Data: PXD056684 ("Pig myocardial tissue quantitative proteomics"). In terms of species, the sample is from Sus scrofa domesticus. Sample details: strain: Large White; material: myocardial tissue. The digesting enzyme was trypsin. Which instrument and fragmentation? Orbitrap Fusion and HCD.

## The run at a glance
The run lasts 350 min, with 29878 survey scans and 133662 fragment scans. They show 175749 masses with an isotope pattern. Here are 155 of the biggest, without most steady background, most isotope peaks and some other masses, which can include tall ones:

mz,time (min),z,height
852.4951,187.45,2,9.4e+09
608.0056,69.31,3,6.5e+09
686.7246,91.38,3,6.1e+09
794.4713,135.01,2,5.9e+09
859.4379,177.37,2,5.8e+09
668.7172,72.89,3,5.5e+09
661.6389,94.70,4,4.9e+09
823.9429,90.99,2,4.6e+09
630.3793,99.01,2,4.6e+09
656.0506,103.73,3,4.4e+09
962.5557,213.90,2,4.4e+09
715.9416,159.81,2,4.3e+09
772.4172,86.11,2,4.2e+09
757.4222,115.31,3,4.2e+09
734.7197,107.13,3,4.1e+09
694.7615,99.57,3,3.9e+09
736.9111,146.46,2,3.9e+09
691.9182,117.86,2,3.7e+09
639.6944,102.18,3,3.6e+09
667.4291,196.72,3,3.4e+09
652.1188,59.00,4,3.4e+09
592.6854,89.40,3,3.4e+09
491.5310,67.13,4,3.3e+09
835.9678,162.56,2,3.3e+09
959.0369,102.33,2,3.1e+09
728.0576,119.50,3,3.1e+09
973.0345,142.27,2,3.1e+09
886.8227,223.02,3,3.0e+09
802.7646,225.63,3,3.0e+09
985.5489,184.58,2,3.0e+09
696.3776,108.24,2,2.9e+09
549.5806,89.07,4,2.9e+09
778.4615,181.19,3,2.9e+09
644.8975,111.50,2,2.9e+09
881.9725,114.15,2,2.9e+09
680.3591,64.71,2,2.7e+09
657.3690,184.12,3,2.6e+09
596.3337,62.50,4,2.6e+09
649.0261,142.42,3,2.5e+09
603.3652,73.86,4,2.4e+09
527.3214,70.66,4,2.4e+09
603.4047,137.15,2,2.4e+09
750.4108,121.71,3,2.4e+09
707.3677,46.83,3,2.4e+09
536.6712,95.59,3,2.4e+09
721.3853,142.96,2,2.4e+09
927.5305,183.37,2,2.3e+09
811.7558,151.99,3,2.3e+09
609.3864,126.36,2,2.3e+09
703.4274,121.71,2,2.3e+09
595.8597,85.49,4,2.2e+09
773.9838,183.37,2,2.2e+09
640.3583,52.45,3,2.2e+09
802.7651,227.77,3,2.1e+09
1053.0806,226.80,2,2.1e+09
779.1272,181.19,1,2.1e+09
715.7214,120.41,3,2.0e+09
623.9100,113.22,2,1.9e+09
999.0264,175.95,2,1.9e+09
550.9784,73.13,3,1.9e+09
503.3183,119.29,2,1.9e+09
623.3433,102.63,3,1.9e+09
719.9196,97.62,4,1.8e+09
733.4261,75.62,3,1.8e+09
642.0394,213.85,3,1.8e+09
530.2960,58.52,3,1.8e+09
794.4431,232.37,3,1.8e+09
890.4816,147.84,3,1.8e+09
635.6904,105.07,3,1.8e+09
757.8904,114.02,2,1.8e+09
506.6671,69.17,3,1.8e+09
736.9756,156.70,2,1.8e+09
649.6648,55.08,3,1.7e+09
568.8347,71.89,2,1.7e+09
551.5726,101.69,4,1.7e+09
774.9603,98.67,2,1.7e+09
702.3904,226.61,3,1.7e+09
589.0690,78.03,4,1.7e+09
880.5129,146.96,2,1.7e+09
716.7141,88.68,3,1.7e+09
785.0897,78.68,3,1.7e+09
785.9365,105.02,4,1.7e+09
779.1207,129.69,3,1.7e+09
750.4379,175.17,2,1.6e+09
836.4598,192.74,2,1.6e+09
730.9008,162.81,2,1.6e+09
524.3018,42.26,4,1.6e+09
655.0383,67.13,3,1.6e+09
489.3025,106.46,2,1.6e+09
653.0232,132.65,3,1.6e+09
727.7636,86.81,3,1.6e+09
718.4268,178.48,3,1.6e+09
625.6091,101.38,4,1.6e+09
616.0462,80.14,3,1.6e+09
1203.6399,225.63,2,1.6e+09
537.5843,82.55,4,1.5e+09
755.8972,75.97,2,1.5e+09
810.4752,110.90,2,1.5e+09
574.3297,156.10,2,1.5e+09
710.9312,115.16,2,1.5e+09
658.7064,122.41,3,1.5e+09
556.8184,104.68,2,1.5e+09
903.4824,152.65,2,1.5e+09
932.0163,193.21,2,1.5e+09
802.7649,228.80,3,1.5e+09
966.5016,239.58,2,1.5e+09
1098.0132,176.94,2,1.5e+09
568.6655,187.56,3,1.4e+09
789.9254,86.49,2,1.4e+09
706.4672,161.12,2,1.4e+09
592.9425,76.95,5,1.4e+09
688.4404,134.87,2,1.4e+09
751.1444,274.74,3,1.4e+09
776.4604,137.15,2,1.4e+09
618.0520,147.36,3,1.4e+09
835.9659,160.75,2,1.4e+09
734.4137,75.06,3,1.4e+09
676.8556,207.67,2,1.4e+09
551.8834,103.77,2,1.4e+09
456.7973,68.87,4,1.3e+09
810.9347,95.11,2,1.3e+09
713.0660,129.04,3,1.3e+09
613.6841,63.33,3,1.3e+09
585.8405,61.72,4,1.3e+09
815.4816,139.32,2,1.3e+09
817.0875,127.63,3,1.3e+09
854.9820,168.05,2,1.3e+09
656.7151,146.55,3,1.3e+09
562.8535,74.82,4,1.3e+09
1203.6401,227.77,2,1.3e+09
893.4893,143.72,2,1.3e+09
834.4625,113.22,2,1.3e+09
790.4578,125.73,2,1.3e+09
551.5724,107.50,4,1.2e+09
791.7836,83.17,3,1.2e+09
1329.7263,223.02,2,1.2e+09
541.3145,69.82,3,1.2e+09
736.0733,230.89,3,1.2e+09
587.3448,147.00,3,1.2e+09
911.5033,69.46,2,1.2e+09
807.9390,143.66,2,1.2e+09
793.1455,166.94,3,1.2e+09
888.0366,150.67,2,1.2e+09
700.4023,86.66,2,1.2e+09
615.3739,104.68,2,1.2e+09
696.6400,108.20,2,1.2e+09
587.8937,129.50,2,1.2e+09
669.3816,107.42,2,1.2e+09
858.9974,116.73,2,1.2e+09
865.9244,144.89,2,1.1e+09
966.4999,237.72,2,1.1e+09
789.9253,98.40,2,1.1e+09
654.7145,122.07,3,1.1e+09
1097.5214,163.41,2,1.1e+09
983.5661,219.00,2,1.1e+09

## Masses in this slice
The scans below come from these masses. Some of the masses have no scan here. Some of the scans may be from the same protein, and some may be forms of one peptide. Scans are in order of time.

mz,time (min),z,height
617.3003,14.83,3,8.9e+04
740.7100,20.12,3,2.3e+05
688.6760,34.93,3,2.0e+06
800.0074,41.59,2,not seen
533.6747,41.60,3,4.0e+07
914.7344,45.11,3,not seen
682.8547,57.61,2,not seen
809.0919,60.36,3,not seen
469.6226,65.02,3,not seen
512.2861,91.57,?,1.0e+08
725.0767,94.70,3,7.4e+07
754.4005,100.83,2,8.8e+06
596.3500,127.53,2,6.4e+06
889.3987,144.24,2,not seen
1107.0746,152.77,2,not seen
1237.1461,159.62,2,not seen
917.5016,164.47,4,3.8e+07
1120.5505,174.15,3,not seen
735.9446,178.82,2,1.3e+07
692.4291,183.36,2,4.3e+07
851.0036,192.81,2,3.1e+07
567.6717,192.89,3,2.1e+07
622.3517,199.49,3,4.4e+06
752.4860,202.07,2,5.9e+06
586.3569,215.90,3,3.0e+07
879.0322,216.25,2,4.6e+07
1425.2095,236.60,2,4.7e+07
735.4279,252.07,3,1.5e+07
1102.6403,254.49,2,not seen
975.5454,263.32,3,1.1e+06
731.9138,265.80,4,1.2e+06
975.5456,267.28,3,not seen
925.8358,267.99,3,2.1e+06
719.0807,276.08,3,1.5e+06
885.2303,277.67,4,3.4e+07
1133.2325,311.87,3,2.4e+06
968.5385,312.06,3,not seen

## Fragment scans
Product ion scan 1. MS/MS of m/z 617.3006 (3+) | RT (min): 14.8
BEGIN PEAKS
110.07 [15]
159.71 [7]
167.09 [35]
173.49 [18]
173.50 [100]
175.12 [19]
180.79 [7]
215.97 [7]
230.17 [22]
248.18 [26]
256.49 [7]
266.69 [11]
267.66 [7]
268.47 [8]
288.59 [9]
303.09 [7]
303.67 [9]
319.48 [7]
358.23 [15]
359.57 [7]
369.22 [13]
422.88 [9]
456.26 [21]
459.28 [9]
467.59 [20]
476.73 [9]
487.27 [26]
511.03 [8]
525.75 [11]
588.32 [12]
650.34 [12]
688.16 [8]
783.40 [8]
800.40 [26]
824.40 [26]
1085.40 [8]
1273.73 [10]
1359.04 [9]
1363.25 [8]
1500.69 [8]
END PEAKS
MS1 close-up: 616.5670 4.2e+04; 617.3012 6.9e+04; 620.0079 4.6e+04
Peptide call: [+229.1629]-GAEEPSPESSH[+57.0215]SPPR (highly likely, 90%)
From: Ubiquinone biosynthesis protein (A0A8D1WYD6)
Marked peaks:
175.12	y(1)
369.22	y(3)
456.26	y(4)
650.34	y(5)
824.40	y(7)
525.75	y(9) 2+
358.23	b(2)
487.27	b(3)
800.40	b(6)
459.28	a(3)
110.07	immonium H
230.17	whole tag

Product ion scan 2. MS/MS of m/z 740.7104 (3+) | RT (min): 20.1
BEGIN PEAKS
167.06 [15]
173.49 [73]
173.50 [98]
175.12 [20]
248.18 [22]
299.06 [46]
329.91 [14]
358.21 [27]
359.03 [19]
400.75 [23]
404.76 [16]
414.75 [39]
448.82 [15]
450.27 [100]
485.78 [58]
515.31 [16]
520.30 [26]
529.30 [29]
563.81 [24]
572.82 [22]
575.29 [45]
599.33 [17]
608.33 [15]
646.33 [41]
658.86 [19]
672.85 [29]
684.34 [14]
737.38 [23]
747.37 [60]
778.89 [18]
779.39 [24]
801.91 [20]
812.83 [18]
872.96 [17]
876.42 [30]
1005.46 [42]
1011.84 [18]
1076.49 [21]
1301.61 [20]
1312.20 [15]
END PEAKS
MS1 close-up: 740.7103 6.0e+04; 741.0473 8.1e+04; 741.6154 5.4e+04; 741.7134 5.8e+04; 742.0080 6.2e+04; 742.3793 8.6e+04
Peptide call: [+229.1629]-RAGNSLAASSAEETAGSAQGR (almost certain, 99%)
From: Laminin subunit beta-2 (LAMB2, A0A8D0Q8X1)
Marked peaks:
175.12	y(1)
575.29	y(6)
646.33	y(7)
747.37	y(8)
876.42	y(9)
1005.46	y(10)
1076.49	y(11)
358.21	b(5) 2+
414.75	b(6) 2+
450.27	b(7) 2+
485.78	b(8) 2+
529.30	b(9) 2+
572.82	b(10) 2+
608.33	b(11) 2+
672.85	b(12) 2+
737.38	b(13) 2+
520.30	b(9)-H2O 2+
563.81	b(10)-H2O 2+
599.33	b(11)-H2O 2+
778.89	b(14)-H2O 2+
779.39	b(14)-NH3 2+

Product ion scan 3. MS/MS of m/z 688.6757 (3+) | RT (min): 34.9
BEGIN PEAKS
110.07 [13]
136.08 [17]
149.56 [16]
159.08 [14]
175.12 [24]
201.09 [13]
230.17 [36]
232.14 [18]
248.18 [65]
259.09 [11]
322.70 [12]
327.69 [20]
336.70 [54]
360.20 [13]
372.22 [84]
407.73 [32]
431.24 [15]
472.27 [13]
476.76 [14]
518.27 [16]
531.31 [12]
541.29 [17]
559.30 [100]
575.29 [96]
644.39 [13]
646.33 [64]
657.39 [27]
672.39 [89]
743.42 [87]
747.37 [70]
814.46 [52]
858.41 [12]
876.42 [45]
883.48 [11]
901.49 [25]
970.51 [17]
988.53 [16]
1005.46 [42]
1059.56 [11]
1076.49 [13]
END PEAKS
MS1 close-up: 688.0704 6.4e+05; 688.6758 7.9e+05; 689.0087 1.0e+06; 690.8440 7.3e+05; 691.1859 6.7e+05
Against scan 2, the neutral mass is about 156.10 Da lighter. Recurring here: that scan's y(1), y(6), y(7), y(8), y(9), y(10) and y(11).
Peptide call: [+229.1629]-AGNSLAASSAEETAGSAQGR (almost certain, 99%)
From: Laminin subunit beta-2 (LAMB2, A0A8D0Q8X1)
Marked peaks:
175.12	y(1)
232.14	y(2)
360.20	y(3)
431.24	y(4)
518.27	y(5)
575.29	y(6)
646.33	y(7)
747.37	y(8)
876.42	y(9)
1005.46	y(10)
1076.49	y(11)
472.27	b(3)
559.30	b(4)
672.39	b(5)
743.42	b(6)
814.46	b(7)
901.49	b(8)
988.53	b(9)
1059.56	b(10)
858.41	y(9)-H2O
541.29	b(4)-H2O
883.48	b(8)-H2O
970.51	b(9)-H2O
531.31	a(4)
644.39	a(5)
159.08	internal AS
201.09	internal AE
259.09	internal EE
230.17	whole tag

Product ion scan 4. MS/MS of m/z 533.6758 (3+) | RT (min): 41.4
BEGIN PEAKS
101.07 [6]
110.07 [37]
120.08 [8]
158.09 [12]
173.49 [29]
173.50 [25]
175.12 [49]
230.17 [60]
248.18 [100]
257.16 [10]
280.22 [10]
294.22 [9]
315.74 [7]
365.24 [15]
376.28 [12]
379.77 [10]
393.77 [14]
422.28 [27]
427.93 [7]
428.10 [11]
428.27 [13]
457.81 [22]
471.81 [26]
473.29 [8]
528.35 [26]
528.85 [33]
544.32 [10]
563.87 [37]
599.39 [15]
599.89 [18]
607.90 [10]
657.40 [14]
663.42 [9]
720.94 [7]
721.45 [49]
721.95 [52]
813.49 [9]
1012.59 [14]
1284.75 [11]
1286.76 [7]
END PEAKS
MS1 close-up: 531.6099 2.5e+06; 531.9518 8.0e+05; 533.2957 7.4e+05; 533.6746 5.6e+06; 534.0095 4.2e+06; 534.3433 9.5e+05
Peptide call: [+229.1629]-K[+229.1629]AQGVLAAQVR (almost certain, 99%)
From: Laminin subunit beta-2 (LAMB2, A0A8D0Q8X1)
Marked peaks:
175.12	y(1)
473.29	y(4)
544.32	y(5)
657.40	y(6)
813.49	y(8)
1012.59	y(10)
294.22	b(1) 2+
393.77	b(3) 2+
422.28	b(4) 2+
471.81	b(5) 2+
528.35	b(6) 2+
563.87	b(7) 2+
599.39	b(8) 2+
663.42	b(9) 2+
158.09	y(1)-NH3
257.16	y(2)-NH3
101.07	immonium Q
230.17	whole tag
528.85	b(6) 2+ isotope
599.89	b(8) 2+ isotope

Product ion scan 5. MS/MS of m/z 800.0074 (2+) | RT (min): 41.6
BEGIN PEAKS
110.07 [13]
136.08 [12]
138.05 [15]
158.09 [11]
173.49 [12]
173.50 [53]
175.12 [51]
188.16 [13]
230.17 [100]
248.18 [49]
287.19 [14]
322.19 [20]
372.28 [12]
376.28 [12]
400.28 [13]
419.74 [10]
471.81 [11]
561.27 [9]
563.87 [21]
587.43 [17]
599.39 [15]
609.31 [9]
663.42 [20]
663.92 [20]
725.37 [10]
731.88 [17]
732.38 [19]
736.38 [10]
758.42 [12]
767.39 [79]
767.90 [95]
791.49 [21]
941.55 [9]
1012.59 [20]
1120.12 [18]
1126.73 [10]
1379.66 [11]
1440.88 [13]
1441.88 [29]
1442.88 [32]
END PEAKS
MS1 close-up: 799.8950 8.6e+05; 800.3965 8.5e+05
Same neutral mass as scan 4, at another charge and at about the same time. Shared peaks include that scan's b(5) 2+, b(7) 2+, b(8) 2+, b(9) 2+, y(1) and y(10).
Peptide call: [+229.1629]-K[+229.1629]AQGVLAAQVR (almost certain, 99%)
From: Laminin subunit beta-2 (LAMB2, A0A8D0Q8X1)
Marked peaks:
175.12	y(1)
941.55	y(9)
1012.59	y(10)
587.43	b(1)
471.81	b(5) 2+
1126.73	b(7)
563.87	b(7) 2+
599.39	b(8) 2+
663.42	b(9) 2+
158.09	y(1)-NH3
791.49	precursor-NH3 2+
230.17	whole tag
663.92	b(9) 2+ isotope

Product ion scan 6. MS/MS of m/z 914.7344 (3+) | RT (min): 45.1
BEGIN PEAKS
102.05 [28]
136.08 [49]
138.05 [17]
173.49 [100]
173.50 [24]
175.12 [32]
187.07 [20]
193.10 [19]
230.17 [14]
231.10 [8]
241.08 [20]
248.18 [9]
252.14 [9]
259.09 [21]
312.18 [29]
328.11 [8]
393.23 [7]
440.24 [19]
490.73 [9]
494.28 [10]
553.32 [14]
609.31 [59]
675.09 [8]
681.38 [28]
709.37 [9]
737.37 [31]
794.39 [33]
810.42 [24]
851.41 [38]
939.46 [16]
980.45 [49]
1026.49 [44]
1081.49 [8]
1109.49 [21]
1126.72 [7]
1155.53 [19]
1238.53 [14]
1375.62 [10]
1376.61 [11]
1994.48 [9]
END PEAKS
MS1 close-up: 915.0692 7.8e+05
Peptide call: [+229.1629]-YTDQGGEEEEGYESEEQLQHR (almost certain, 99%)
From: Ubiquinone biosynthesis protein (A0A8D1WYD6)
Marked peaks:
175.12	y(1)
312.18	y(2)
440.24	y(3)
553.32	y(4)
681.38	y(5)
810.42	y(6)
939.46	y(7)
1026.49	y(8)
1155.53	y(9)
1375.62	y(11)
393.23	b(1)
494.28	b(2)
609.31	b(3)
737.37	b(4)
794.39	b(5)
851.41	b(6)
980.45	b(7)
1109.49	b(8)
1238.53	b(9)
709.37	a(4)
1081.49	a(8)
187.07	internal GE
231.10	internal EE-CO
241.08	internal EE-H2O
259.09	internal EE
102.05	immonium E
136.08	immonium Y
230.17	whole tag

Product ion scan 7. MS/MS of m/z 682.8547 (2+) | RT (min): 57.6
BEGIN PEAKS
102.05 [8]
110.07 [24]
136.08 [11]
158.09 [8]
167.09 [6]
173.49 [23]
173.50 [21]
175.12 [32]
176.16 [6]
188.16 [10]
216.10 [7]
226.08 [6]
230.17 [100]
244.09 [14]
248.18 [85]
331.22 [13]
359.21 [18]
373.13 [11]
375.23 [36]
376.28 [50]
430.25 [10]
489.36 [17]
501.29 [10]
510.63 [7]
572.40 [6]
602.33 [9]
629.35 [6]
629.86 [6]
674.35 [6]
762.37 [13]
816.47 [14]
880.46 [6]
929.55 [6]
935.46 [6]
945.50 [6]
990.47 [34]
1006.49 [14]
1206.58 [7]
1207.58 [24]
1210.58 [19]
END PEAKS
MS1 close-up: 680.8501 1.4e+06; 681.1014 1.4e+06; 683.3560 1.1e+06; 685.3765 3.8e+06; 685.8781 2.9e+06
Peptide call: [+229.1629]-EAATC[+57.0215]LDLSR (almost certain, 99%)
From: Myb-binding protein 1A (A0A4X1UM97)
Marked peaks:
175.12	y(1)
375.23	y(3)
935.46	y(8)
1006.49	y(9)
359.21	b(1)
430.25	b(2)
501.29	b(3)
602.33	b(4)
762.37	b(5)
990.47	b(7)
158.09	y(1)-NH3
331.22	a(1)
102.05	immonium E
230.17	whole tag

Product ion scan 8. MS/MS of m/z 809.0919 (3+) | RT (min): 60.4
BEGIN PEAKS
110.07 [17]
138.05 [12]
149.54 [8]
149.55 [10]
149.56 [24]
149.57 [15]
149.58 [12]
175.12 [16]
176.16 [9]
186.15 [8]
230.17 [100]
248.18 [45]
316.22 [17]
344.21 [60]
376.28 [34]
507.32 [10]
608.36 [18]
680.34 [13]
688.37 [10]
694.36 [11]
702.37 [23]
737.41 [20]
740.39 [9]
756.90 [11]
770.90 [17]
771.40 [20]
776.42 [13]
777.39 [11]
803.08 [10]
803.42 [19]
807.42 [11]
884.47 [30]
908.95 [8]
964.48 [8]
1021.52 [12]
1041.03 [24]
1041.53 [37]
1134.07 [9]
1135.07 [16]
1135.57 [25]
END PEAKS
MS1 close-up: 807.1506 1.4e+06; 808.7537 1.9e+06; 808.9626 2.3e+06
Peptide call: no confident match

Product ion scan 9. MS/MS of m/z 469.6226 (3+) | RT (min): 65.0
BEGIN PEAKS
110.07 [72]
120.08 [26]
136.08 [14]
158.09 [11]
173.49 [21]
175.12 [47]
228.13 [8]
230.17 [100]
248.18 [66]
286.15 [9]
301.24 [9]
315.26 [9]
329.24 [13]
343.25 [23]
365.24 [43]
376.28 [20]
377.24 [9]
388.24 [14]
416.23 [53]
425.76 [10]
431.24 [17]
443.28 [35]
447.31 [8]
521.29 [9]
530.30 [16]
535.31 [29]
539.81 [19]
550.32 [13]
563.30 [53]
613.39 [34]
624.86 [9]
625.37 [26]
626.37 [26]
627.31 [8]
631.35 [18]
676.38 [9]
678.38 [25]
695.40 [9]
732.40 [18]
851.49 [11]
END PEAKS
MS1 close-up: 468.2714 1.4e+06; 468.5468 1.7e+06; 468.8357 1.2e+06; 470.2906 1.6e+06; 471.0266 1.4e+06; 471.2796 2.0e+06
Peptide call: [+229.1629]-VNIGK[+229.1629]FDR (highly likely, 85%)
From: Thiopurine S-methyltransferase (A0A4X1VMC4)
Marked peaks:
175.12	y(1)
851.49	y(5)
539.81	y(7) 2+
329.24	b(1)
443.28	b(2)
613.39	b(4)
158.09	y(1)-NH3
301.24	a(1)
120.08	immonium F
230.17	whole tag

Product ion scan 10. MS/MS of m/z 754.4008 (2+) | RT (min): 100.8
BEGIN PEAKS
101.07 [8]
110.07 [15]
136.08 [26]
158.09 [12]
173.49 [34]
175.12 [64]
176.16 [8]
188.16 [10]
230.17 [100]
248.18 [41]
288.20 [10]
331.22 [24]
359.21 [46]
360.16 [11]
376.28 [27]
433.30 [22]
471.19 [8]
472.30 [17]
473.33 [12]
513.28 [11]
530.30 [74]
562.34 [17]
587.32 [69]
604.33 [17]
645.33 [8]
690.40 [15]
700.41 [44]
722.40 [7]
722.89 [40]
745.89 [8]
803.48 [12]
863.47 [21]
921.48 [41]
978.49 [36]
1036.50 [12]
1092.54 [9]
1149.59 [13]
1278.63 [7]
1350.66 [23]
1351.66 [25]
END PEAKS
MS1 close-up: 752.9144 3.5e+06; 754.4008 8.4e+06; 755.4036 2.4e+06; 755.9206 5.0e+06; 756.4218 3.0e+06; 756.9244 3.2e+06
Peptide call: [+229.1629]-ELDLYDNQIR (almost certain, 99%)
From: Protein phosphatase 1 regulatory subunit 7 (A0A4X1T0A4)
Marked peaks:
175.12	y(1)
288.20	y(2)
530.30	y(4)
645.33	y(5)
921.48	y(7)
1036.50	y(8)
1149.59	y(9)
359.21	b(1)
472.30	b(2)
587.32	b(3)
700.41	b(4)
863.47	b(5)
978.49	b(6)
1092.54	b(7)
158.09	y(1)-NH3
513.28	y(4)-NH3
331.22	a(1)
745.89	precursor-NH3 2+
101.07	immonium Q
136.08	immonium Y
230.17	whole tag

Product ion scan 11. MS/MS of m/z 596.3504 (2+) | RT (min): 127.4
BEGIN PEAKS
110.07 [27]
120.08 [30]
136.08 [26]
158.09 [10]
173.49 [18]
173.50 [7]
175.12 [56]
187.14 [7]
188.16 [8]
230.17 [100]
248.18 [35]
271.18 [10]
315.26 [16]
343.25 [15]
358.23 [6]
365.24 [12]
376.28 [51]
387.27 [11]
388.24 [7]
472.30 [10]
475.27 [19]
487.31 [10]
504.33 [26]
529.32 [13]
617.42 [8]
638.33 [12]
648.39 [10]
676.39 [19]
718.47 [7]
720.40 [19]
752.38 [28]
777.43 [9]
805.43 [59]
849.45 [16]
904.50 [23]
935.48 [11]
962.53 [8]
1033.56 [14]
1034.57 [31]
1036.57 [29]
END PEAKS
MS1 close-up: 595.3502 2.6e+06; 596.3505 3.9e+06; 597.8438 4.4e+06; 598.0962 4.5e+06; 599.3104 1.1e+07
Peptide call: [+229.1629]-IEGFEVLR (almost certain, 99%)
From: Protein phosphatase 1 regulatory subunit 7 (A0A4X1T0A4)
Marked peaks:
175.12	y(1)
387.27	y(3)
720.40	y(6)
849.45	y(7)
343.25	b(1)
472.30	b(2)
529.32	b(3)
676.39	b(4)
805.43	b(5)
904.50	b(6)
158.09	y(1)-NH3
271.18	y(2)-NH3
315.26	a(1)
648.39	a(4)
777.43	a(5)
120.08	immonium F
230.17	whole tag

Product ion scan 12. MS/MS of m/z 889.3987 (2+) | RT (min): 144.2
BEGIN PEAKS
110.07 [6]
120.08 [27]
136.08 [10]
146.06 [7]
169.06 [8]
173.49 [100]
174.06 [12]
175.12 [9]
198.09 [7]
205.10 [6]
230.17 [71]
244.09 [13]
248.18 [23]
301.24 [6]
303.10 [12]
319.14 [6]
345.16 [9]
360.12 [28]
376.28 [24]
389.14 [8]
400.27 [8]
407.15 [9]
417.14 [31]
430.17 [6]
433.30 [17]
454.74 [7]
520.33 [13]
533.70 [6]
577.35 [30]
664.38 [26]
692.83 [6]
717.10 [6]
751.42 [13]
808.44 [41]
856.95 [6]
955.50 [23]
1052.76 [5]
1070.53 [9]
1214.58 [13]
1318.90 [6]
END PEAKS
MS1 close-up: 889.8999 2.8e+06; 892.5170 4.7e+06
Peptide call: [+42.0106]-MEGGFGSDFGSSGSGK[+229.1629] (almost certain, 99%)
From: Mitochondrial import inner membrane translocase subunit (TIMM13, A0A4X1VSY2)
Marked peaks:
376.28	y(1)
433.30	y(2)
520.33	y(3)
577.35	y(4)
664.38	y(5)
751.42	y(6)
808.44	y(7)
955.50	y(8)
1070.53	y(9)
1214.58	y(11)
174.06	b(1)
303.10	b(2)
360.12	b(3)
417.14	b(4)
146.06	a(1)
205.10	internal GF
244.09	internal EGG
407.15	internal FGSD
120.08	immonium F
230.17	whole tag

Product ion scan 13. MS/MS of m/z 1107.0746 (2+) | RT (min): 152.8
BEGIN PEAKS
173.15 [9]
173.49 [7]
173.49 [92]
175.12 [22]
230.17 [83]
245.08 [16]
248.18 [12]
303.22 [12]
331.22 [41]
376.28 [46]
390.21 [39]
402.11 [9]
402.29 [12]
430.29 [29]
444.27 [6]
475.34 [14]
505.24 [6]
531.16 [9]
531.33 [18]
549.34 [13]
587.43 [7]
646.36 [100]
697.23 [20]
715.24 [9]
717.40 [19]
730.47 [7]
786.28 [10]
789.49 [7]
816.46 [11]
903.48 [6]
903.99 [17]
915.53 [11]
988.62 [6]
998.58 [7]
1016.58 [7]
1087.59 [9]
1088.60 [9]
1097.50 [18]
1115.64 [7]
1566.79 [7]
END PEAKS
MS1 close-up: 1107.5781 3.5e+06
Peptide call: unidentified

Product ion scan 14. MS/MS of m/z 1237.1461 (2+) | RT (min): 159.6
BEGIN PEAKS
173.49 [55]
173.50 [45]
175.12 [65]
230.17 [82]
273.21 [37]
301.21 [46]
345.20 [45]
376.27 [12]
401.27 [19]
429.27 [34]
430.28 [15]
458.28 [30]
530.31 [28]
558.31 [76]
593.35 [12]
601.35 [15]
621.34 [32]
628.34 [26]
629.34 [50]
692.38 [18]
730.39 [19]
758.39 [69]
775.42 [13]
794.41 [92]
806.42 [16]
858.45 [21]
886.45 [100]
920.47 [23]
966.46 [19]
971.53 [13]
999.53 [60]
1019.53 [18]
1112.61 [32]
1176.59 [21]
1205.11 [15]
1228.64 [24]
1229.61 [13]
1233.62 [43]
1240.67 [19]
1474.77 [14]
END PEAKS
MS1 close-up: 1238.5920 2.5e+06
Peptide call: [+229.1629]-AQEAEQLLQGPLGDQYQTVR (almost certain, 99%)
From: Laminin subunit beta-2 (LAMB2, A0A8D0Q8X1)
Marked peaks:
175.12	y(1)
794.41	y(6)
966.46	y(8)
1176.59	y(10)
1233.62	y(11)
1474.77	y(13)
858.45	y(15) 2+
301.21	b(1)
429.27	b(2)
558.31	b(3)
629.34	b(4)
758.39	b(5)
886.45	b(6)
999.53	b(7)
1112.61	b(8)
1240.67	b(9)
273.21	a(1)
401.27	a(2)
530.31	a(3)
601.35	a(4)
730.39	a(5)
971.53	a(7)
1228.64	precursor-NH3 2+
230.17	whole tag

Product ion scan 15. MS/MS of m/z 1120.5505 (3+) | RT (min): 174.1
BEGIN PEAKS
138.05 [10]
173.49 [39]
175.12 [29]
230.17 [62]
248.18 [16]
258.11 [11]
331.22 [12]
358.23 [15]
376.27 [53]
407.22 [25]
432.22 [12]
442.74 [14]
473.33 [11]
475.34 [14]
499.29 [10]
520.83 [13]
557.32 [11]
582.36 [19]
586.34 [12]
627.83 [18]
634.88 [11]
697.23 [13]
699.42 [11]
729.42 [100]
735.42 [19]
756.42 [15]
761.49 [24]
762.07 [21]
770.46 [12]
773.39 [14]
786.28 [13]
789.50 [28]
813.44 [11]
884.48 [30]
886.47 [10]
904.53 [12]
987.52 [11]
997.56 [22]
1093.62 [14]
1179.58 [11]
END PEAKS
Peptide call: [+229.1629]-AQGAAQGAIQEAMVDTQDTEQTLNQVQER (highly likely, 90%)
From: Laminin subunit beta-2 (LAMB2, A0A8D0Q8X1)
Marked peaks:
175.12	y(1)
432.22	y(3)
773.39	y(6)
886.47	y(7)
987.52	y(8)
557.32	b(4)
756.42	b(6)
813.44	b(7)
884.48	b(8)
997.56	b(9)
230.17	whole tag

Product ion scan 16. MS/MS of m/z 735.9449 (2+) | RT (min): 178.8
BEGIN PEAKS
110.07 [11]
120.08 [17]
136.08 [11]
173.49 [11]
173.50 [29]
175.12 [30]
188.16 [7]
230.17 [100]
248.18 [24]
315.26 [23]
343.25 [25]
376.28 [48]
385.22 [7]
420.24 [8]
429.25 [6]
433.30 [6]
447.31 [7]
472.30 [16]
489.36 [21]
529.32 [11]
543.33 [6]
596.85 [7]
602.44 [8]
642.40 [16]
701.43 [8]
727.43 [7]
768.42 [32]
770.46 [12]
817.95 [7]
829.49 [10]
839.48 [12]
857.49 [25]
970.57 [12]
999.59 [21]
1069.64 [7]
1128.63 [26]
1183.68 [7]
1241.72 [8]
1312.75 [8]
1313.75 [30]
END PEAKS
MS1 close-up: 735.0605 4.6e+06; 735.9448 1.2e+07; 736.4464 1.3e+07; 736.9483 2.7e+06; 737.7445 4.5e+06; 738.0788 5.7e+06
Peptide call: [+229.1629]-IEGLQSLVNLR (almost certain, 99%)
From: Protein phosphatase 1 regulatory subunit 7 (A0A4X1T0A4)
Marked peaks:
175.12	y(1)
701.43	y(6)
829.49	y(7)
999.59	y(9)
1128.63	y(10)
343.25	b(1)
472.30	b(2)
529.32	b(3)
642.40	b(4)
770.46	b(5)
857.49	b(6)
970.57	b(7)
1069.64	b(8)
1183.68	b(9)
385.22	y(3)-NH3
839.48	b(6)-H2O
315.26	a(1)
727.43	precursor-NH3 2+
230.17	whole tag

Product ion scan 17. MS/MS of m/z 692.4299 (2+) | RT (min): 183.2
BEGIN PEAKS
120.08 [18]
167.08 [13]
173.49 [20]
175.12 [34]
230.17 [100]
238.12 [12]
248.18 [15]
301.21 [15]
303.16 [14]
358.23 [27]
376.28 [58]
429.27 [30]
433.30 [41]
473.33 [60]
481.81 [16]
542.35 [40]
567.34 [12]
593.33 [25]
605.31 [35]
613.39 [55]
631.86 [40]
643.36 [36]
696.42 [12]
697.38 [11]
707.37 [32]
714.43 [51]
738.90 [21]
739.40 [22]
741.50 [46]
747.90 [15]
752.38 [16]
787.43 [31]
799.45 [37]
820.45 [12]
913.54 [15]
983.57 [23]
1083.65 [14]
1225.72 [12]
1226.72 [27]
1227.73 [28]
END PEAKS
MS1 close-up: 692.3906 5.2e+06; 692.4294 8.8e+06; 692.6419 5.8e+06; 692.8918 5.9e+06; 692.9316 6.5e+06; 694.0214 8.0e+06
Peptide call: [+229.1629]-AGLGDVGLALLR (almost certain, 99%)
From: Iron-sulfur cluster assembly factor IBA57, mitochondrial (A0A8D0PF45)
Marked peaks:
175.12	y(1)
741.50	y(7)
913.54	y(9)
1083.65	y(11)
301.21	b(1)
358.23	b(2)
643.36	b(5)
799.45	b(7)
983.57	b(9)
230.17	whole tag

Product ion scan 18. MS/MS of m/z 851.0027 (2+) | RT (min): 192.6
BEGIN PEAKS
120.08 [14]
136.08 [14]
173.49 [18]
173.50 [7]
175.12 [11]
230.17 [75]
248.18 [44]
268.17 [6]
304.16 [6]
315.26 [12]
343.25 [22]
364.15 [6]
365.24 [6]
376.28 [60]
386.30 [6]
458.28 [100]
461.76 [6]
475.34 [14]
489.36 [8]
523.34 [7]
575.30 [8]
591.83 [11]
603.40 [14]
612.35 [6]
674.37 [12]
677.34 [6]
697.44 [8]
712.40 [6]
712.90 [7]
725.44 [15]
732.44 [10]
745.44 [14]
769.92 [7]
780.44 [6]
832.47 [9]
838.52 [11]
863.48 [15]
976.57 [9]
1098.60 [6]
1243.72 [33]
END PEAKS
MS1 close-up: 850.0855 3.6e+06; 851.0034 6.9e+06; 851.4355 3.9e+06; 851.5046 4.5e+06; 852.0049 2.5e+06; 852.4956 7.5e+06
Peptide call: [+229.1629]-LDPGLIMEQVK[+229.1629] (almost certain, 99%)
From: Mitochondrial import inner membrane translocase subunit (TIMM13, A0A4X1VSY2)
Marked peaks:
376.28	y(1)
475.34	y(2)
603.40	y(3)
732.44	y(4)
863.48	y(5)
976.57	y(6)
1243.72	y(9)
343.25	b(1)
458.28	b(2)
612.35	b(4)
725.44	b(5)
838.52	b(6)
1098.60	b(8)
315.26	a(1)
697.44	a(5)
268.17	internal PGL
230.17	whole tag

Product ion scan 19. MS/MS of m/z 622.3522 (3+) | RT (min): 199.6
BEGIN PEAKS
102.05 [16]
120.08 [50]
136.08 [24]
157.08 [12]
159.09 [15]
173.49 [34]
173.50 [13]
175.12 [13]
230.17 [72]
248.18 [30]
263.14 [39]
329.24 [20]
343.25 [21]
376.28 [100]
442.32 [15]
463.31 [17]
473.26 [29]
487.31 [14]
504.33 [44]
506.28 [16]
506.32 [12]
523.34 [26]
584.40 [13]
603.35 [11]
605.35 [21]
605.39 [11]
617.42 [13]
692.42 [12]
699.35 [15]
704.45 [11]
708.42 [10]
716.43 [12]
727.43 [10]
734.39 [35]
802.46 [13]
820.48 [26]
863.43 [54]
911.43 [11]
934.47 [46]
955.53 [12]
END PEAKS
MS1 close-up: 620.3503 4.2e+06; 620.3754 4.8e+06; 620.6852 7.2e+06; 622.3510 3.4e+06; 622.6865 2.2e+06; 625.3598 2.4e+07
Peptide call: [+229.1629]-EFVEEALNSLQK[+229.1629] (almost certain, 99%)
From: ADP-ribose pyrophosphatase, mitochondrial (A0A480VYA5)
Marked peaks:
376.28	y(1)
504.33	y(2)
617.42	y(3)
704.45	y(4)
506.28	b(2)
605.35	b(3)
734.39	b(4)
863.43	b(5)
934.47	b(6)
487.31	y(2)-NH3
102.05	immonium E
120.08	immonium F
230.17	whole tag

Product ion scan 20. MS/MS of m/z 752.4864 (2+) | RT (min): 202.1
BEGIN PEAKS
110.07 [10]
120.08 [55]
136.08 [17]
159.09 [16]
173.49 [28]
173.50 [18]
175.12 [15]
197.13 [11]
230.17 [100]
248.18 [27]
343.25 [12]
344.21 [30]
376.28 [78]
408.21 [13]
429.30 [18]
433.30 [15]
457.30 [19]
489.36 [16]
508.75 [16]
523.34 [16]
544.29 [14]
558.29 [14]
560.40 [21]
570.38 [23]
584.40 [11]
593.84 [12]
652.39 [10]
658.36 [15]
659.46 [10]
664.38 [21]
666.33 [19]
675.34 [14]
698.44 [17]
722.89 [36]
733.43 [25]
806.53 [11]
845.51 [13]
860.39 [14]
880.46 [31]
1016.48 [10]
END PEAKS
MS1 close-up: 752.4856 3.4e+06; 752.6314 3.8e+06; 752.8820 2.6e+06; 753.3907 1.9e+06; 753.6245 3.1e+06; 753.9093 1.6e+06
Peptide call: [+229.1629]-NILQFVAIK[+229.1629] (almost certain, 99%)
From: ADP-ribose pyrophosphatase, mitochondrial (A0A480VYA5)
Marked peaks:
376.28	y(1)
489.36	y(2)
560.40	y(3)
659.46	y(4)
806.53	y(5)
344.21	b(1)
457.30	b(2)
570.38	b(3)
698.44	b(4)
845.51	b(5)
429.30	a(2)
120.08	immonium F
230.17	whole tag

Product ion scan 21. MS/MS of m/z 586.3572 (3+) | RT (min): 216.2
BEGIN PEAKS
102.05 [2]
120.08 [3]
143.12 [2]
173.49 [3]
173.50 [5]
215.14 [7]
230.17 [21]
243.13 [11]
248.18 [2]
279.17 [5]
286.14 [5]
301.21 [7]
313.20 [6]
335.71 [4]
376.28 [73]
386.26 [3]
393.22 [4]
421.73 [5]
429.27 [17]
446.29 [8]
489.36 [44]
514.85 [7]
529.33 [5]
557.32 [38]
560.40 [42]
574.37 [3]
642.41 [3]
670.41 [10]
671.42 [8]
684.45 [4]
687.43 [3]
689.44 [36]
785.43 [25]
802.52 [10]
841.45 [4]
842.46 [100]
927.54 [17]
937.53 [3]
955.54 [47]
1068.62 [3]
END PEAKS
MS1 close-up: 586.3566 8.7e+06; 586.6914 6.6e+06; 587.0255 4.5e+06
Peptide call: [+229.1629]-AQQLDGLLEALK[+229.1629] (almost certain, 99%)
From: Laminin subunit beta-2 (LAMB2, A0A8D0Q8X1)
Marked peaks:
376.28	y(1)
489.36	y(2)
560.40	y(3)
689.44	y(4)
802.52	y(5)
301.21	b(1)
429.27	b(2)
557.32	b(3)
670.41	b(4)
785.43	b(5)
842.46	b(6)
955.54	b(7)
1068.62	b(8)
671.42	y(4)-H2O
937.53	b(7)-H2O
529.33	a(3)
642.41	a(4)
927.54	a(7)
215.14	internal LE-CO
243.13	internal LE
286.14	internal LDG
102.05	immonium E
230.17	whole tag

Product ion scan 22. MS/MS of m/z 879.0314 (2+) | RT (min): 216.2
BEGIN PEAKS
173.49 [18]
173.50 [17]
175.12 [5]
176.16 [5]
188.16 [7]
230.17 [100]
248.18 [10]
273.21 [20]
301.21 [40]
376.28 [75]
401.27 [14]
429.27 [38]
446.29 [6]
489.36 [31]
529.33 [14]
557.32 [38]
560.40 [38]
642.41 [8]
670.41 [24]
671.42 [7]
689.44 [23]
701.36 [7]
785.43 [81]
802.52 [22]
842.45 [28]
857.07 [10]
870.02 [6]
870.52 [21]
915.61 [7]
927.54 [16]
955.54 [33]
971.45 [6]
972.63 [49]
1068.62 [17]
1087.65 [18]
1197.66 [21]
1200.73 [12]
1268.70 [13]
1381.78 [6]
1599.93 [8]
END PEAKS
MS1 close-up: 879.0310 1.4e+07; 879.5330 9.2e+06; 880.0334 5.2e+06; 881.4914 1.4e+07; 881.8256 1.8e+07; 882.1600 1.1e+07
The same neutral mass as scan 21, in a different charge state and at about the same time. Recurring here: that scan's b(6), b(7), b(8), y(1), y(2), y(3), y(4) and y(5).
Peptide call: [+229.1629]-AQQLDGLLEALK[+229.1629] (almost certain, 99%)
From: Laminin subunit beta-2 (LAMB2, A0A8D0Q8X1)
Marked peaks:
376.28	y(1)
489.36	y(2)
560.40	y(3)
689.44	y(4)
802.52	y(5)
915.61	y(6)
972.63	y(7)
1087.65	y(8)
1200.73	y(9)
301.21	b(1)
429.27	b(2)
557.32	b(3)
670.41	b(4)
785.43	b(5)
842.45	b(6)
955.54	b(7)
1068.62	b(8)
1197.66	b(9)
1268.70	b(10)
1381.78	b(11)
273.21	a(1)
401.27	a(2)
529.33	a(3)
642.41	a(4)
927.54	a(7)
870.02	precursor-H2O 2+
870.52	precursor-NH3 2+
230.17	whole tag

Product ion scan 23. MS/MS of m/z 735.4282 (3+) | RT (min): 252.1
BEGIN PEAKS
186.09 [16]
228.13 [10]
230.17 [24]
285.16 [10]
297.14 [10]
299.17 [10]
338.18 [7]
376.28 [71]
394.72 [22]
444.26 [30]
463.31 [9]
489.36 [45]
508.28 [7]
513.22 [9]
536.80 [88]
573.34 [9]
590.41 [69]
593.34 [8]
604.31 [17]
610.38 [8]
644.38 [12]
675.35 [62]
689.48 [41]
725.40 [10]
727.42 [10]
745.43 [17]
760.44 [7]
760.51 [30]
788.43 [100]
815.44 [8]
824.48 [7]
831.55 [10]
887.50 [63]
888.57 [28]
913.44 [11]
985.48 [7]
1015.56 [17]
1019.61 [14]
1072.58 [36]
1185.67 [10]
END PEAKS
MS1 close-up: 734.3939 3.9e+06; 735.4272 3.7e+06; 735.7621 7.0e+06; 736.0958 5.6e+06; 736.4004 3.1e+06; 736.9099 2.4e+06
Peptide call: [+229.1629]-STGEALVQGLMGAAVTLK[+229.1629] (almost certain, 99%)
From: Ubiquinone biosynthesis protein (A0A8D1WYD6)
Marked peaks:
376.28	y(1)
489.36	y(2)
590.41	y(3)
689.48	y(4)
760.51	y(5)
831.55	y(6)
888.57	y(7)
1019.61	y(8)
604.31	b(4)
675.35	b(5)
788.43	b(6)
887.50	b(7)
1015.56	b(8)
1072.58	b(9)
1185.67	b(10)
760.44	a(6)
186.09	internal QG
228.13	internal VQ
285.16	internal VQG
299.17	internal QGL
230.17	whole tag
Looks chimeric with: [+229.1629]-TLEATISGLTAGEEYIFR (3+, m/z 734.06): b(3) 573.34, b(4) 644.38, b(5) 745.43, y(7) 913.44

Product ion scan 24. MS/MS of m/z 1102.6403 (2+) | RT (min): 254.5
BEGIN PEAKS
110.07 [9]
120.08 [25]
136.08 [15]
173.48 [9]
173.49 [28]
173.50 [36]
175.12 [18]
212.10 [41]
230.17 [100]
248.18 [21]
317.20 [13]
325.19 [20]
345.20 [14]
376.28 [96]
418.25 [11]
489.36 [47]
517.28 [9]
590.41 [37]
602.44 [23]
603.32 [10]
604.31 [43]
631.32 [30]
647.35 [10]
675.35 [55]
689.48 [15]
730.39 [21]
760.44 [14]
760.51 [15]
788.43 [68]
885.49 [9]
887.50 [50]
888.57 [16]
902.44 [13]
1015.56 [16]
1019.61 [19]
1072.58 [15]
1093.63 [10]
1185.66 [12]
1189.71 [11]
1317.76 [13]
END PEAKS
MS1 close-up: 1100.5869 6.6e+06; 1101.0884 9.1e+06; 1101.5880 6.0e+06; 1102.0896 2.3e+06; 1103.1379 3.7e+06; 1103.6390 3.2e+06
Same neutral mass as scan 23, at another charge, but 2 min later. The peaks in common include that scan's b(10), y(1), y(2), y(3), y(4), y(5), y(7) and y(8).
Peptide call: [+229.1629]-STGEALVQGLMGAAVTLK[+229.1629] (almost certain, 99%)
From: Ubiquinone biosynthesis protein (A0A8D1WYD6)
Marked peaks:
376.28	y(1)
489.36	y(2)
590.41	y(3)
689.48	y(4)
760.51	y(5)
888.57	y(7)
1019.61	y(8)
1189.71	y(10)
317.20	b(1)
418.25	b(2)
604.31	b(4)
675.35	b(5)
788.43	b(6)
887.50	b(7)
1015.56	b(8)
1072.58	b(9)
1185.66	b(10)
647.35	a(5)
760.44	a(6)
1093.63	precursor-H2O 2+
230.17	whole tag

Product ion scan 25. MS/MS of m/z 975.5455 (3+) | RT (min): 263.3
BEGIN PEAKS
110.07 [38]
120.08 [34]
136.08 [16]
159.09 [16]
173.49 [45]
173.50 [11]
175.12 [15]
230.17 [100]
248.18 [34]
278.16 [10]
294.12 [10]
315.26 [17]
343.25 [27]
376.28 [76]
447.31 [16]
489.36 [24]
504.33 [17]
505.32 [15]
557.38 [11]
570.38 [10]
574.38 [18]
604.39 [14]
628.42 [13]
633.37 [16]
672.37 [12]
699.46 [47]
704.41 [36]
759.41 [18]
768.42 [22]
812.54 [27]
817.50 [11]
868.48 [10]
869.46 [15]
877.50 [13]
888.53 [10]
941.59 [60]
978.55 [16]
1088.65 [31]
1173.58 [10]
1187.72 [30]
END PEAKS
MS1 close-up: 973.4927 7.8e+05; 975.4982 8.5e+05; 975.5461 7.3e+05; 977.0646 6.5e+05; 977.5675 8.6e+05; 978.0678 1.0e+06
Peptide call: [+229.1629]-ILTAALEFVPAHGWTAEAIAEGAK[+229.1629] (almost certain, 99%)
From: Ubiquinone biosynthesis protein (A0A8D1WYD6)
Marked peaks:
376.28	y(1)
447.31	y(2)
504.33	y(3)
633.37	y(4)
704.41	y(5)
817.50	y(6)
888.53	y(7)
869.46	y(15) 2+
343.25	b(1)
557.38	b(3)
628.42	b(4)
699.46	b(5)
812.54	b(6)
941.59	b(7)
1088.65	b(8)
1187.72	b(9)
868.48	b(14) 2+
315.26	a(1)
110.07	immonium H
120.08	immonium F
159.09	immonium W
230.17	whole tag

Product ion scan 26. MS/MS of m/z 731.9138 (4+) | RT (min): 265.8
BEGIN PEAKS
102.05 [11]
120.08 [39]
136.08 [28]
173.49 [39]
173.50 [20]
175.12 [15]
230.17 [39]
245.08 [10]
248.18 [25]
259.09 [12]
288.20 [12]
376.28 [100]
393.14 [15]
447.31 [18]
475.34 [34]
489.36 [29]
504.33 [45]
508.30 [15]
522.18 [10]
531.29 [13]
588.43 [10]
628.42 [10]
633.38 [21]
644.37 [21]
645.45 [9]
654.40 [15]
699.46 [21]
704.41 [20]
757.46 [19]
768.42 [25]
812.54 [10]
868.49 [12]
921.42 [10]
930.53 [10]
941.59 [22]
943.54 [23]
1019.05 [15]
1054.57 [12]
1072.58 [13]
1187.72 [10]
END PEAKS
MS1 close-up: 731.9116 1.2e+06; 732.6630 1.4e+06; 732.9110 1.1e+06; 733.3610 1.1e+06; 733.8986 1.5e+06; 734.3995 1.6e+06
The same neutral mass as scan 25, at another charge, but 2 min later. The peaks in common include that scan's b(7), b(9), b(14) 2+, y(1), y(2), y(3), y(4) and y(5).
Peptide call: [+229.1629]-ILTAALEFVPAHGWTAEAIAEGAK[+229.1629] (almost certain, 99%)
From: Ubiquinone biosynthesis protein (A0A8D1WYD6)
Marked peaks:
376.28	y(1)
447.31	y(2)
504.33	y(3)
633.38	y(4)
704.41	y(5)
628.42	b(4)
699.46	b(5)
812.54	b(6)
941.59	b(7)
1187.72	b(9)
868.49	b(14) 2+
1019.05	b(17) 2+
1054.57	b(18) 2+
102.05	immonium E
120.08	immonium F
230.17	whole tag

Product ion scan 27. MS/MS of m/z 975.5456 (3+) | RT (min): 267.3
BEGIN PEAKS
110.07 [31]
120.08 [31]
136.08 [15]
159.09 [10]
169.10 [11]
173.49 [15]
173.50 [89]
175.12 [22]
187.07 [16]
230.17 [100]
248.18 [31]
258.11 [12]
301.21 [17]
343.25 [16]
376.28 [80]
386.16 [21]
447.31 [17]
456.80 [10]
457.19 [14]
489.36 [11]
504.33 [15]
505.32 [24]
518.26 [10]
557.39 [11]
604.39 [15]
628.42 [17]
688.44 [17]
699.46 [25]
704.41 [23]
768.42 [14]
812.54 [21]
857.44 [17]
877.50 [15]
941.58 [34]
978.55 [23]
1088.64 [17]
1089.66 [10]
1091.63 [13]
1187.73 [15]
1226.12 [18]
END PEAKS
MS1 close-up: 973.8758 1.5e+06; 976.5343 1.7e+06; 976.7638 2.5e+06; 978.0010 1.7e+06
The same precursor as scan 25, but 4 min later. Shared peaks include that scan's b(5), b(6), b(7), b(9), y(1), y(2), y(3) and y(5).
Peptide call: [+229.1629]-ILTAALEFVPAHGWTAEAIAEGAK[+229.1629] (almost certain, 99%)
From: Ubiquinone biosynthesis protein (A0A8D1WYD6)
Marked peaks:
376.28	y(1)
447.31	y(2)
504.33	y(3)
704.41	y(5)
343.25	b(1)
557.39	b(3)
628.42	b(4)
699.46	b(5)
812.54	b(6)
941.58	b(7)
1187.73	b(9)
169.10	internal PA
187.07	internal EG
258.11	internal AEG
110.07	immonium H
120.08	immonium F
159.09	immonium W
230.17	whole tag

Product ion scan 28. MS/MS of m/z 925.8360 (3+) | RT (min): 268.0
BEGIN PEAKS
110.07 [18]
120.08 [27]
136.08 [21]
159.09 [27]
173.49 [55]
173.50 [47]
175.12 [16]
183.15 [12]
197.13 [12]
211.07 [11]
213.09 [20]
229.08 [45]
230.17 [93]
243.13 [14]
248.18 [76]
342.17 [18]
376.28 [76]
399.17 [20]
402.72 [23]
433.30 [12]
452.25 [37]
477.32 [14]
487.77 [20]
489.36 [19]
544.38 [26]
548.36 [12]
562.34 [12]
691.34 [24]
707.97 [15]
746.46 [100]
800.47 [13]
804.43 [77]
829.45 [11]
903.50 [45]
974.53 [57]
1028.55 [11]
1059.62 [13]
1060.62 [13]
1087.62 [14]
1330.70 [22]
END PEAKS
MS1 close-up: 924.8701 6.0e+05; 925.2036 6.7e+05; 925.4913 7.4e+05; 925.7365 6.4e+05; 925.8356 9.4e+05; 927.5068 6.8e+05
Peptide call: [+229.1629]-TSESGLVALTASVPDWWPTATK[+229.1629] (highly likely, 90%)
From: Iron-sulfur cluster assembly factor IBA57, mitochondrial (A0A8D0PF45)
Marked peaks:
376.28	y(1)
477.32	y(2)
548.36	y(3)
746.46	y(5)
1330.70	y(9)
691.34	b(5)
804.43	b(6)
903.50	b(7)
974.53	b(8)
1087.62	b(9)
1059.62	a(9)
399.17	internal PDW
159.09	immonium W
230.17	whole tag
1060.62	a(9) isotope

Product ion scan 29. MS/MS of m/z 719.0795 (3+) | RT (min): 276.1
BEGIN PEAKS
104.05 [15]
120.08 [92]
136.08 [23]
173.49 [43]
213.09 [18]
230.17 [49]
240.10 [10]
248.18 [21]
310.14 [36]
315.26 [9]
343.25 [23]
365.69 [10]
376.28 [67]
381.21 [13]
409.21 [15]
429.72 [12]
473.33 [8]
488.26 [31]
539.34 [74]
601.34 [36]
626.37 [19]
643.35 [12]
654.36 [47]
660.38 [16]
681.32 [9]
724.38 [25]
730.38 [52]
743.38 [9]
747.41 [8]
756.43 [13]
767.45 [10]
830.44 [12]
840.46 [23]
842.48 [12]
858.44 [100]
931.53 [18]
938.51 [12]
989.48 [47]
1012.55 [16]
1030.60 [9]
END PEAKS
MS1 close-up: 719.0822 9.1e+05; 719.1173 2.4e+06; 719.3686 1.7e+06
Peptide call: [+229.1629]-LTTDLSAVLGVLQSQQPR (highly likely, 90%)
From: Myb-binding protein 1A (A0A4X1UM97)
Marked peaks:
743.38	y(6)
1012.55	y(9)
343.25	b(1)
660.38	b(4)
931.53	b(7)
1030.60	b(8)
938.51	y(8)-NH3
842.48	b(6)-H2O
315.26	a(1)
230.17	whole tag
Looks chimeric with: [+229.1629]-EEIEQMFAAFPPDVTGNLDYK[+229.1629] (4+, m/z 718.87): y(1) 376.28, b(2) 488.26, y(2) 539.34, b(3) 601.34, y(3) 654.36, b(4) 730.38, y(4) 767.45, b(5) 858.44, b(6) 989.48

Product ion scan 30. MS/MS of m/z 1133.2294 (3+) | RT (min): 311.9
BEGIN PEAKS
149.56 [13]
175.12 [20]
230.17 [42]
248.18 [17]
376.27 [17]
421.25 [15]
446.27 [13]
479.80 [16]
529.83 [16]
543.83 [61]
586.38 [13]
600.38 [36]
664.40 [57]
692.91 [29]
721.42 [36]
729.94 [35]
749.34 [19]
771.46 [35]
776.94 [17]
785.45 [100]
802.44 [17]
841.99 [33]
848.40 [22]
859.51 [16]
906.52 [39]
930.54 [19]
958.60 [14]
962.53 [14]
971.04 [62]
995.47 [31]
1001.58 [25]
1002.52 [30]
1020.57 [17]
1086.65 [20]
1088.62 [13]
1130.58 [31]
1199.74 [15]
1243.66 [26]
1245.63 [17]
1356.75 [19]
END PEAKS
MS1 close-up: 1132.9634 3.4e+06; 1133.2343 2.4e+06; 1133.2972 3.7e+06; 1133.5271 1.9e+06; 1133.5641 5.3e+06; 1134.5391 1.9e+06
Peptide call: [+229.1629]-SLGLSTAAASMFGN[+0.9840]DGSELILHFVTQC[+57.0215]NAR (about even, 50%) / [+229.1629]-SLGLSTAAASMFGNDGSELILHFVTQC[+57.0215]NAR at M+1 (about even, 40%)
The extra dalton could be deamidation or an isotope peak.
From: Ubiquinone biosynthesis protein (A0A8D1WYD6)
Marked peaks under the best match:
175.12	y(1)
749.34	y(6)
848.40	y(7)
995.47	y(8)
859.51	b(7)
930.54	b(8)
1001.58	b(9)
1088.62	b(10)
230.17	whole tag

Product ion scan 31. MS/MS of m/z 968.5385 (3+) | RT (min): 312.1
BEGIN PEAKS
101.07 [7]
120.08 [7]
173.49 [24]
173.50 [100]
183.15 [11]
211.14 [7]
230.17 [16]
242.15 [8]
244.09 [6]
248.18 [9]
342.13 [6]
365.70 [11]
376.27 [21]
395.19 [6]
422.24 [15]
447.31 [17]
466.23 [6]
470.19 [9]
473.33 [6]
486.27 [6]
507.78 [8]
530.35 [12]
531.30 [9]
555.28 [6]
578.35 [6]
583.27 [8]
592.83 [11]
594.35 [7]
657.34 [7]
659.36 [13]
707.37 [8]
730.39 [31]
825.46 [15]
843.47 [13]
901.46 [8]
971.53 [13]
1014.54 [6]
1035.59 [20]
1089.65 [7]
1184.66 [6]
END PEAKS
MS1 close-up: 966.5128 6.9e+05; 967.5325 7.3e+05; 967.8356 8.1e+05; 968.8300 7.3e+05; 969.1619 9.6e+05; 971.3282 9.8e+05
Peptide call: [+229.1629]-GPDSAPFLLGLLTN[+0.9840]ELPLPGPASAVAR (about even, 60%)
From: Iron-sulfur cluster assembly factor IBA57, mitochondrial (A0A8D0PF45), if the peptide is right
Marked peaks:
825.46	y(9)
1035.59	y(11)
657.34	b(5)
901.46	b(7)
1014.54	b(8)
1184.66	b(10)
486.27	y(5)-NH3
120.08	immonium F
230.17	whole tag

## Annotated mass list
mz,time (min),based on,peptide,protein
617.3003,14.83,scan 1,[+229.1629]-GAEEPSPESSH[+57.0215]SPPR,Ubiquinone biosynthesis protein (A0A8D1WYD6)
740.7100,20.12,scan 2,[+229.1629]-RAGNSLAASSAEETAGSAQGR,LAMB2
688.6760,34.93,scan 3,[+229.1629]-AGNSLAASSAEETAGSAQGR,LAMB2
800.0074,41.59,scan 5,[+229.1629]-K[+229.1629]AQGVLAAQVR,LAMB2
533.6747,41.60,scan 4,[+229.1629]-K[+229.1629]AQGVLAAQVR,LAMB2
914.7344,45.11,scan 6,[+229.1629]-YTDQGGEEEEGYESEEQLQHR,Ubiquinone biosynthesis protein (A0A8D1WYD6)
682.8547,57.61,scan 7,[+229.1629]-EAATC[+57.0215]LDLSR,Myb-binding protein 1A (A0A4X1UM97)
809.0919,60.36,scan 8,unassigned,-
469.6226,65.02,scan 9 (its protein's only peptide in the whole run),[+229.1629]-VNIGK[+229.1629]FDR,Thiopurine S-methyltransferase (A0A4X1VMC4) (rests on one peptide)
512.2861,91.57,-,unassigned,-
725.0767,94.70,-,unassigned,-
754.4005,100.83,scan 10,[+229.1629]-ELDLYDNQIR,Protein phosphatase 1 regulatory subunit 7 (A0A4X1T0A4)
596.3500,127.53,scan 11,[+229.1629]-IEGFEVLR,Protein phosphatase 1 regulatory subunit 7 (A0A4X1T0A4)
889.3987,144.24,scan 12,[+42.0106]-MEGGFGSDFGSSGSGK[+229.1629],TIMM13
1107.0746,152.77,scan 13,unassigned,-
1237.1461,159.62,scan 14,[+229.1629]-AQEAEQLLQGPLGDQYQTVR,LAMB2
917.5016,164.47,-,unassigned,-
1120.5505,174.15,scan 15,[+229.1629]-AQGAAQGAIQEAMVDTQDTEQTLNQVQER,LAMB2
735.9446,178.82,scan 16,[+229.1629]-IEGLQSLVNLR,Protein phosphatase 1 regulatory subunit 7 (A0A4X1T0A4)
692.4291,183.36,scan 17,[+229.1629]-AGLGDVGLALLR,"Iron-sulfur cluster assembly factor IBA57, mitochondrial (A0A8D0PF45)"
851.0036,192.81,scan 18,[+229.1629]-LDPGLIMEQVK[+229.1629],TIMM13
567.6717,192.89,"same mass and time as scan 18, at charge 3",[+229.1629]-LDPGLIMEQVK[+229.1629],TIMM13
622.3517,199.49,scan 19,[+229.1629]-EFVEEALNSLQK[+229.1629],"ADP-ribose pyrophosphatase, mitochondrial (A0A480VYA5)"
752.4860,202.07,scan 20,[+229.1629]-NILQFVAIK[+229.1629],"ADP-ribose pyrophosphatase, mitochondrial (A0A480VYA5)"
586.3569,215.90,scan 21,[+229.1629]-AQQLDGLLEALK[+229.1629],LAMB2
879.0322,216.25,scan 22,[+229.1629]-AQQLDGLLEALK[+229.1629],LAMB2
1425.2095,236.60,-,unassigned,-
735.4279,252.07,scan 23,[+229.1629]-STGEALVQGLMGAAVTLK[+229.1629],Ubiquinone biosynthesis protein (A0A8D1WYD6)
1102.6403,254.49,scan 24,[+229.1629]-STGEALVQGLMGAAVTLK[+229.1629],Ubiquinone biosynthesis protein (A0A8D1WYD6)
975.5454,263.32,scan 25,[+229.1629]-ILTAALEFVPAHGWTAEAIAEGAK[+229.1629],Ubiquinone biosynthesis protein (A0A8D1WYD6)
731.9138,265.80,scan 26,[+229.1629]-ILTAALEFVPAHGWTAEAIAEGAK[+229.1629],Ubiquinone biosynthesis protein (A0A8D1WYD6)
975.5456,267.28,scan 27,[+229.1629]-ILTAALEFVPAHGWTAEAIAEGAK[+229.1629],Ubiquinone biosynthesis protein (A0A8D1WYD6)
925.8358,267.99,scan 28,[+229.1629]-TSESGLVALTASVPDWWPTATK[+229.1629],"Iron-sulfur cluster assembly factor IBA57, mitochondrial (A0A8D0PF45)"
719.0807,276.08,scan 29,[+229.1629]-LTTDLSAVLGVLQSQQPR,Myb-binding protein 1A (A0A4X1UM97)
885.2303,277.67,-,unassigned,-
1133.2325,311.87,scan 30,[+229.1629]-SLGLSTAAASMFGN[+0.9840]DGSELILHFVTQC[+57.0215]NAR (uncertain),Ubiquinone biosynthesis protein (A0A8D1WYD6)
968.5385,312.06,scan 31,[+229.1629]-GPDSAPFLLGLLTN[+0.9840]ELPLPGPASAVAR (uncertain),"Iron-sulfur cluster assembly factor IBA57, mitochondrial (A0A8D0PF45), if the peptide is right"

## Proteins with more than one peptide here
- Scans 1, 6, 23, 24, 25, 26, 27 and 30: 5 peptides of Ubiquinone biosynthesis protein (A0A8D1WYD6). These scans cover residues 162-251 and 387-404 of its 413 residues.
- Scans 2, 3, 4, 5, 14, 15, 21 and 22: 6 peptides of Laminin subunit beta-2 (LAMB2, A0A8D0Q8X1). These scans cover residues 1705-1733, 1748-1759, 1762-1802 and 1808-1818 of its 1886 residues.
- Scans 7 and 29: 2 peptides of Myb-binding protein 1A (A0A4X1UM97). These scans cover residues 1001-1010 and 1140-1157 of its 1533 residues.
- Scans 10, 11 and 16: 3 peptides of Protein phosphatase 1 regulatory subunit 7 (A0A4X1T0A4). These scans cover residues 91-98, 124-133 and 245-255 of its 483 residues.
- Scans 12 and 18: 2 peptides of Mitochondrial import inner membrane translocase subunit (TIMM13, A0A4X1VSY2). These scans cover residues 1-27 of its 95 residues.
- Scans 17 and 28: 2 peptides of Iron-sulfur cluster assembly factor IBA57, mitochondrial (A0A8D0PF45). These scans cover residues 346-357 and 369-390 of its 390 residues. Scan 31 may belong here too.
- Scans 19 and 20: 2 peptides of ADP-ribose pyrophosphatase, mitochondrial (A0A480VYA5). These scans cover residues 195-203 and 230-241 of its 350 residues.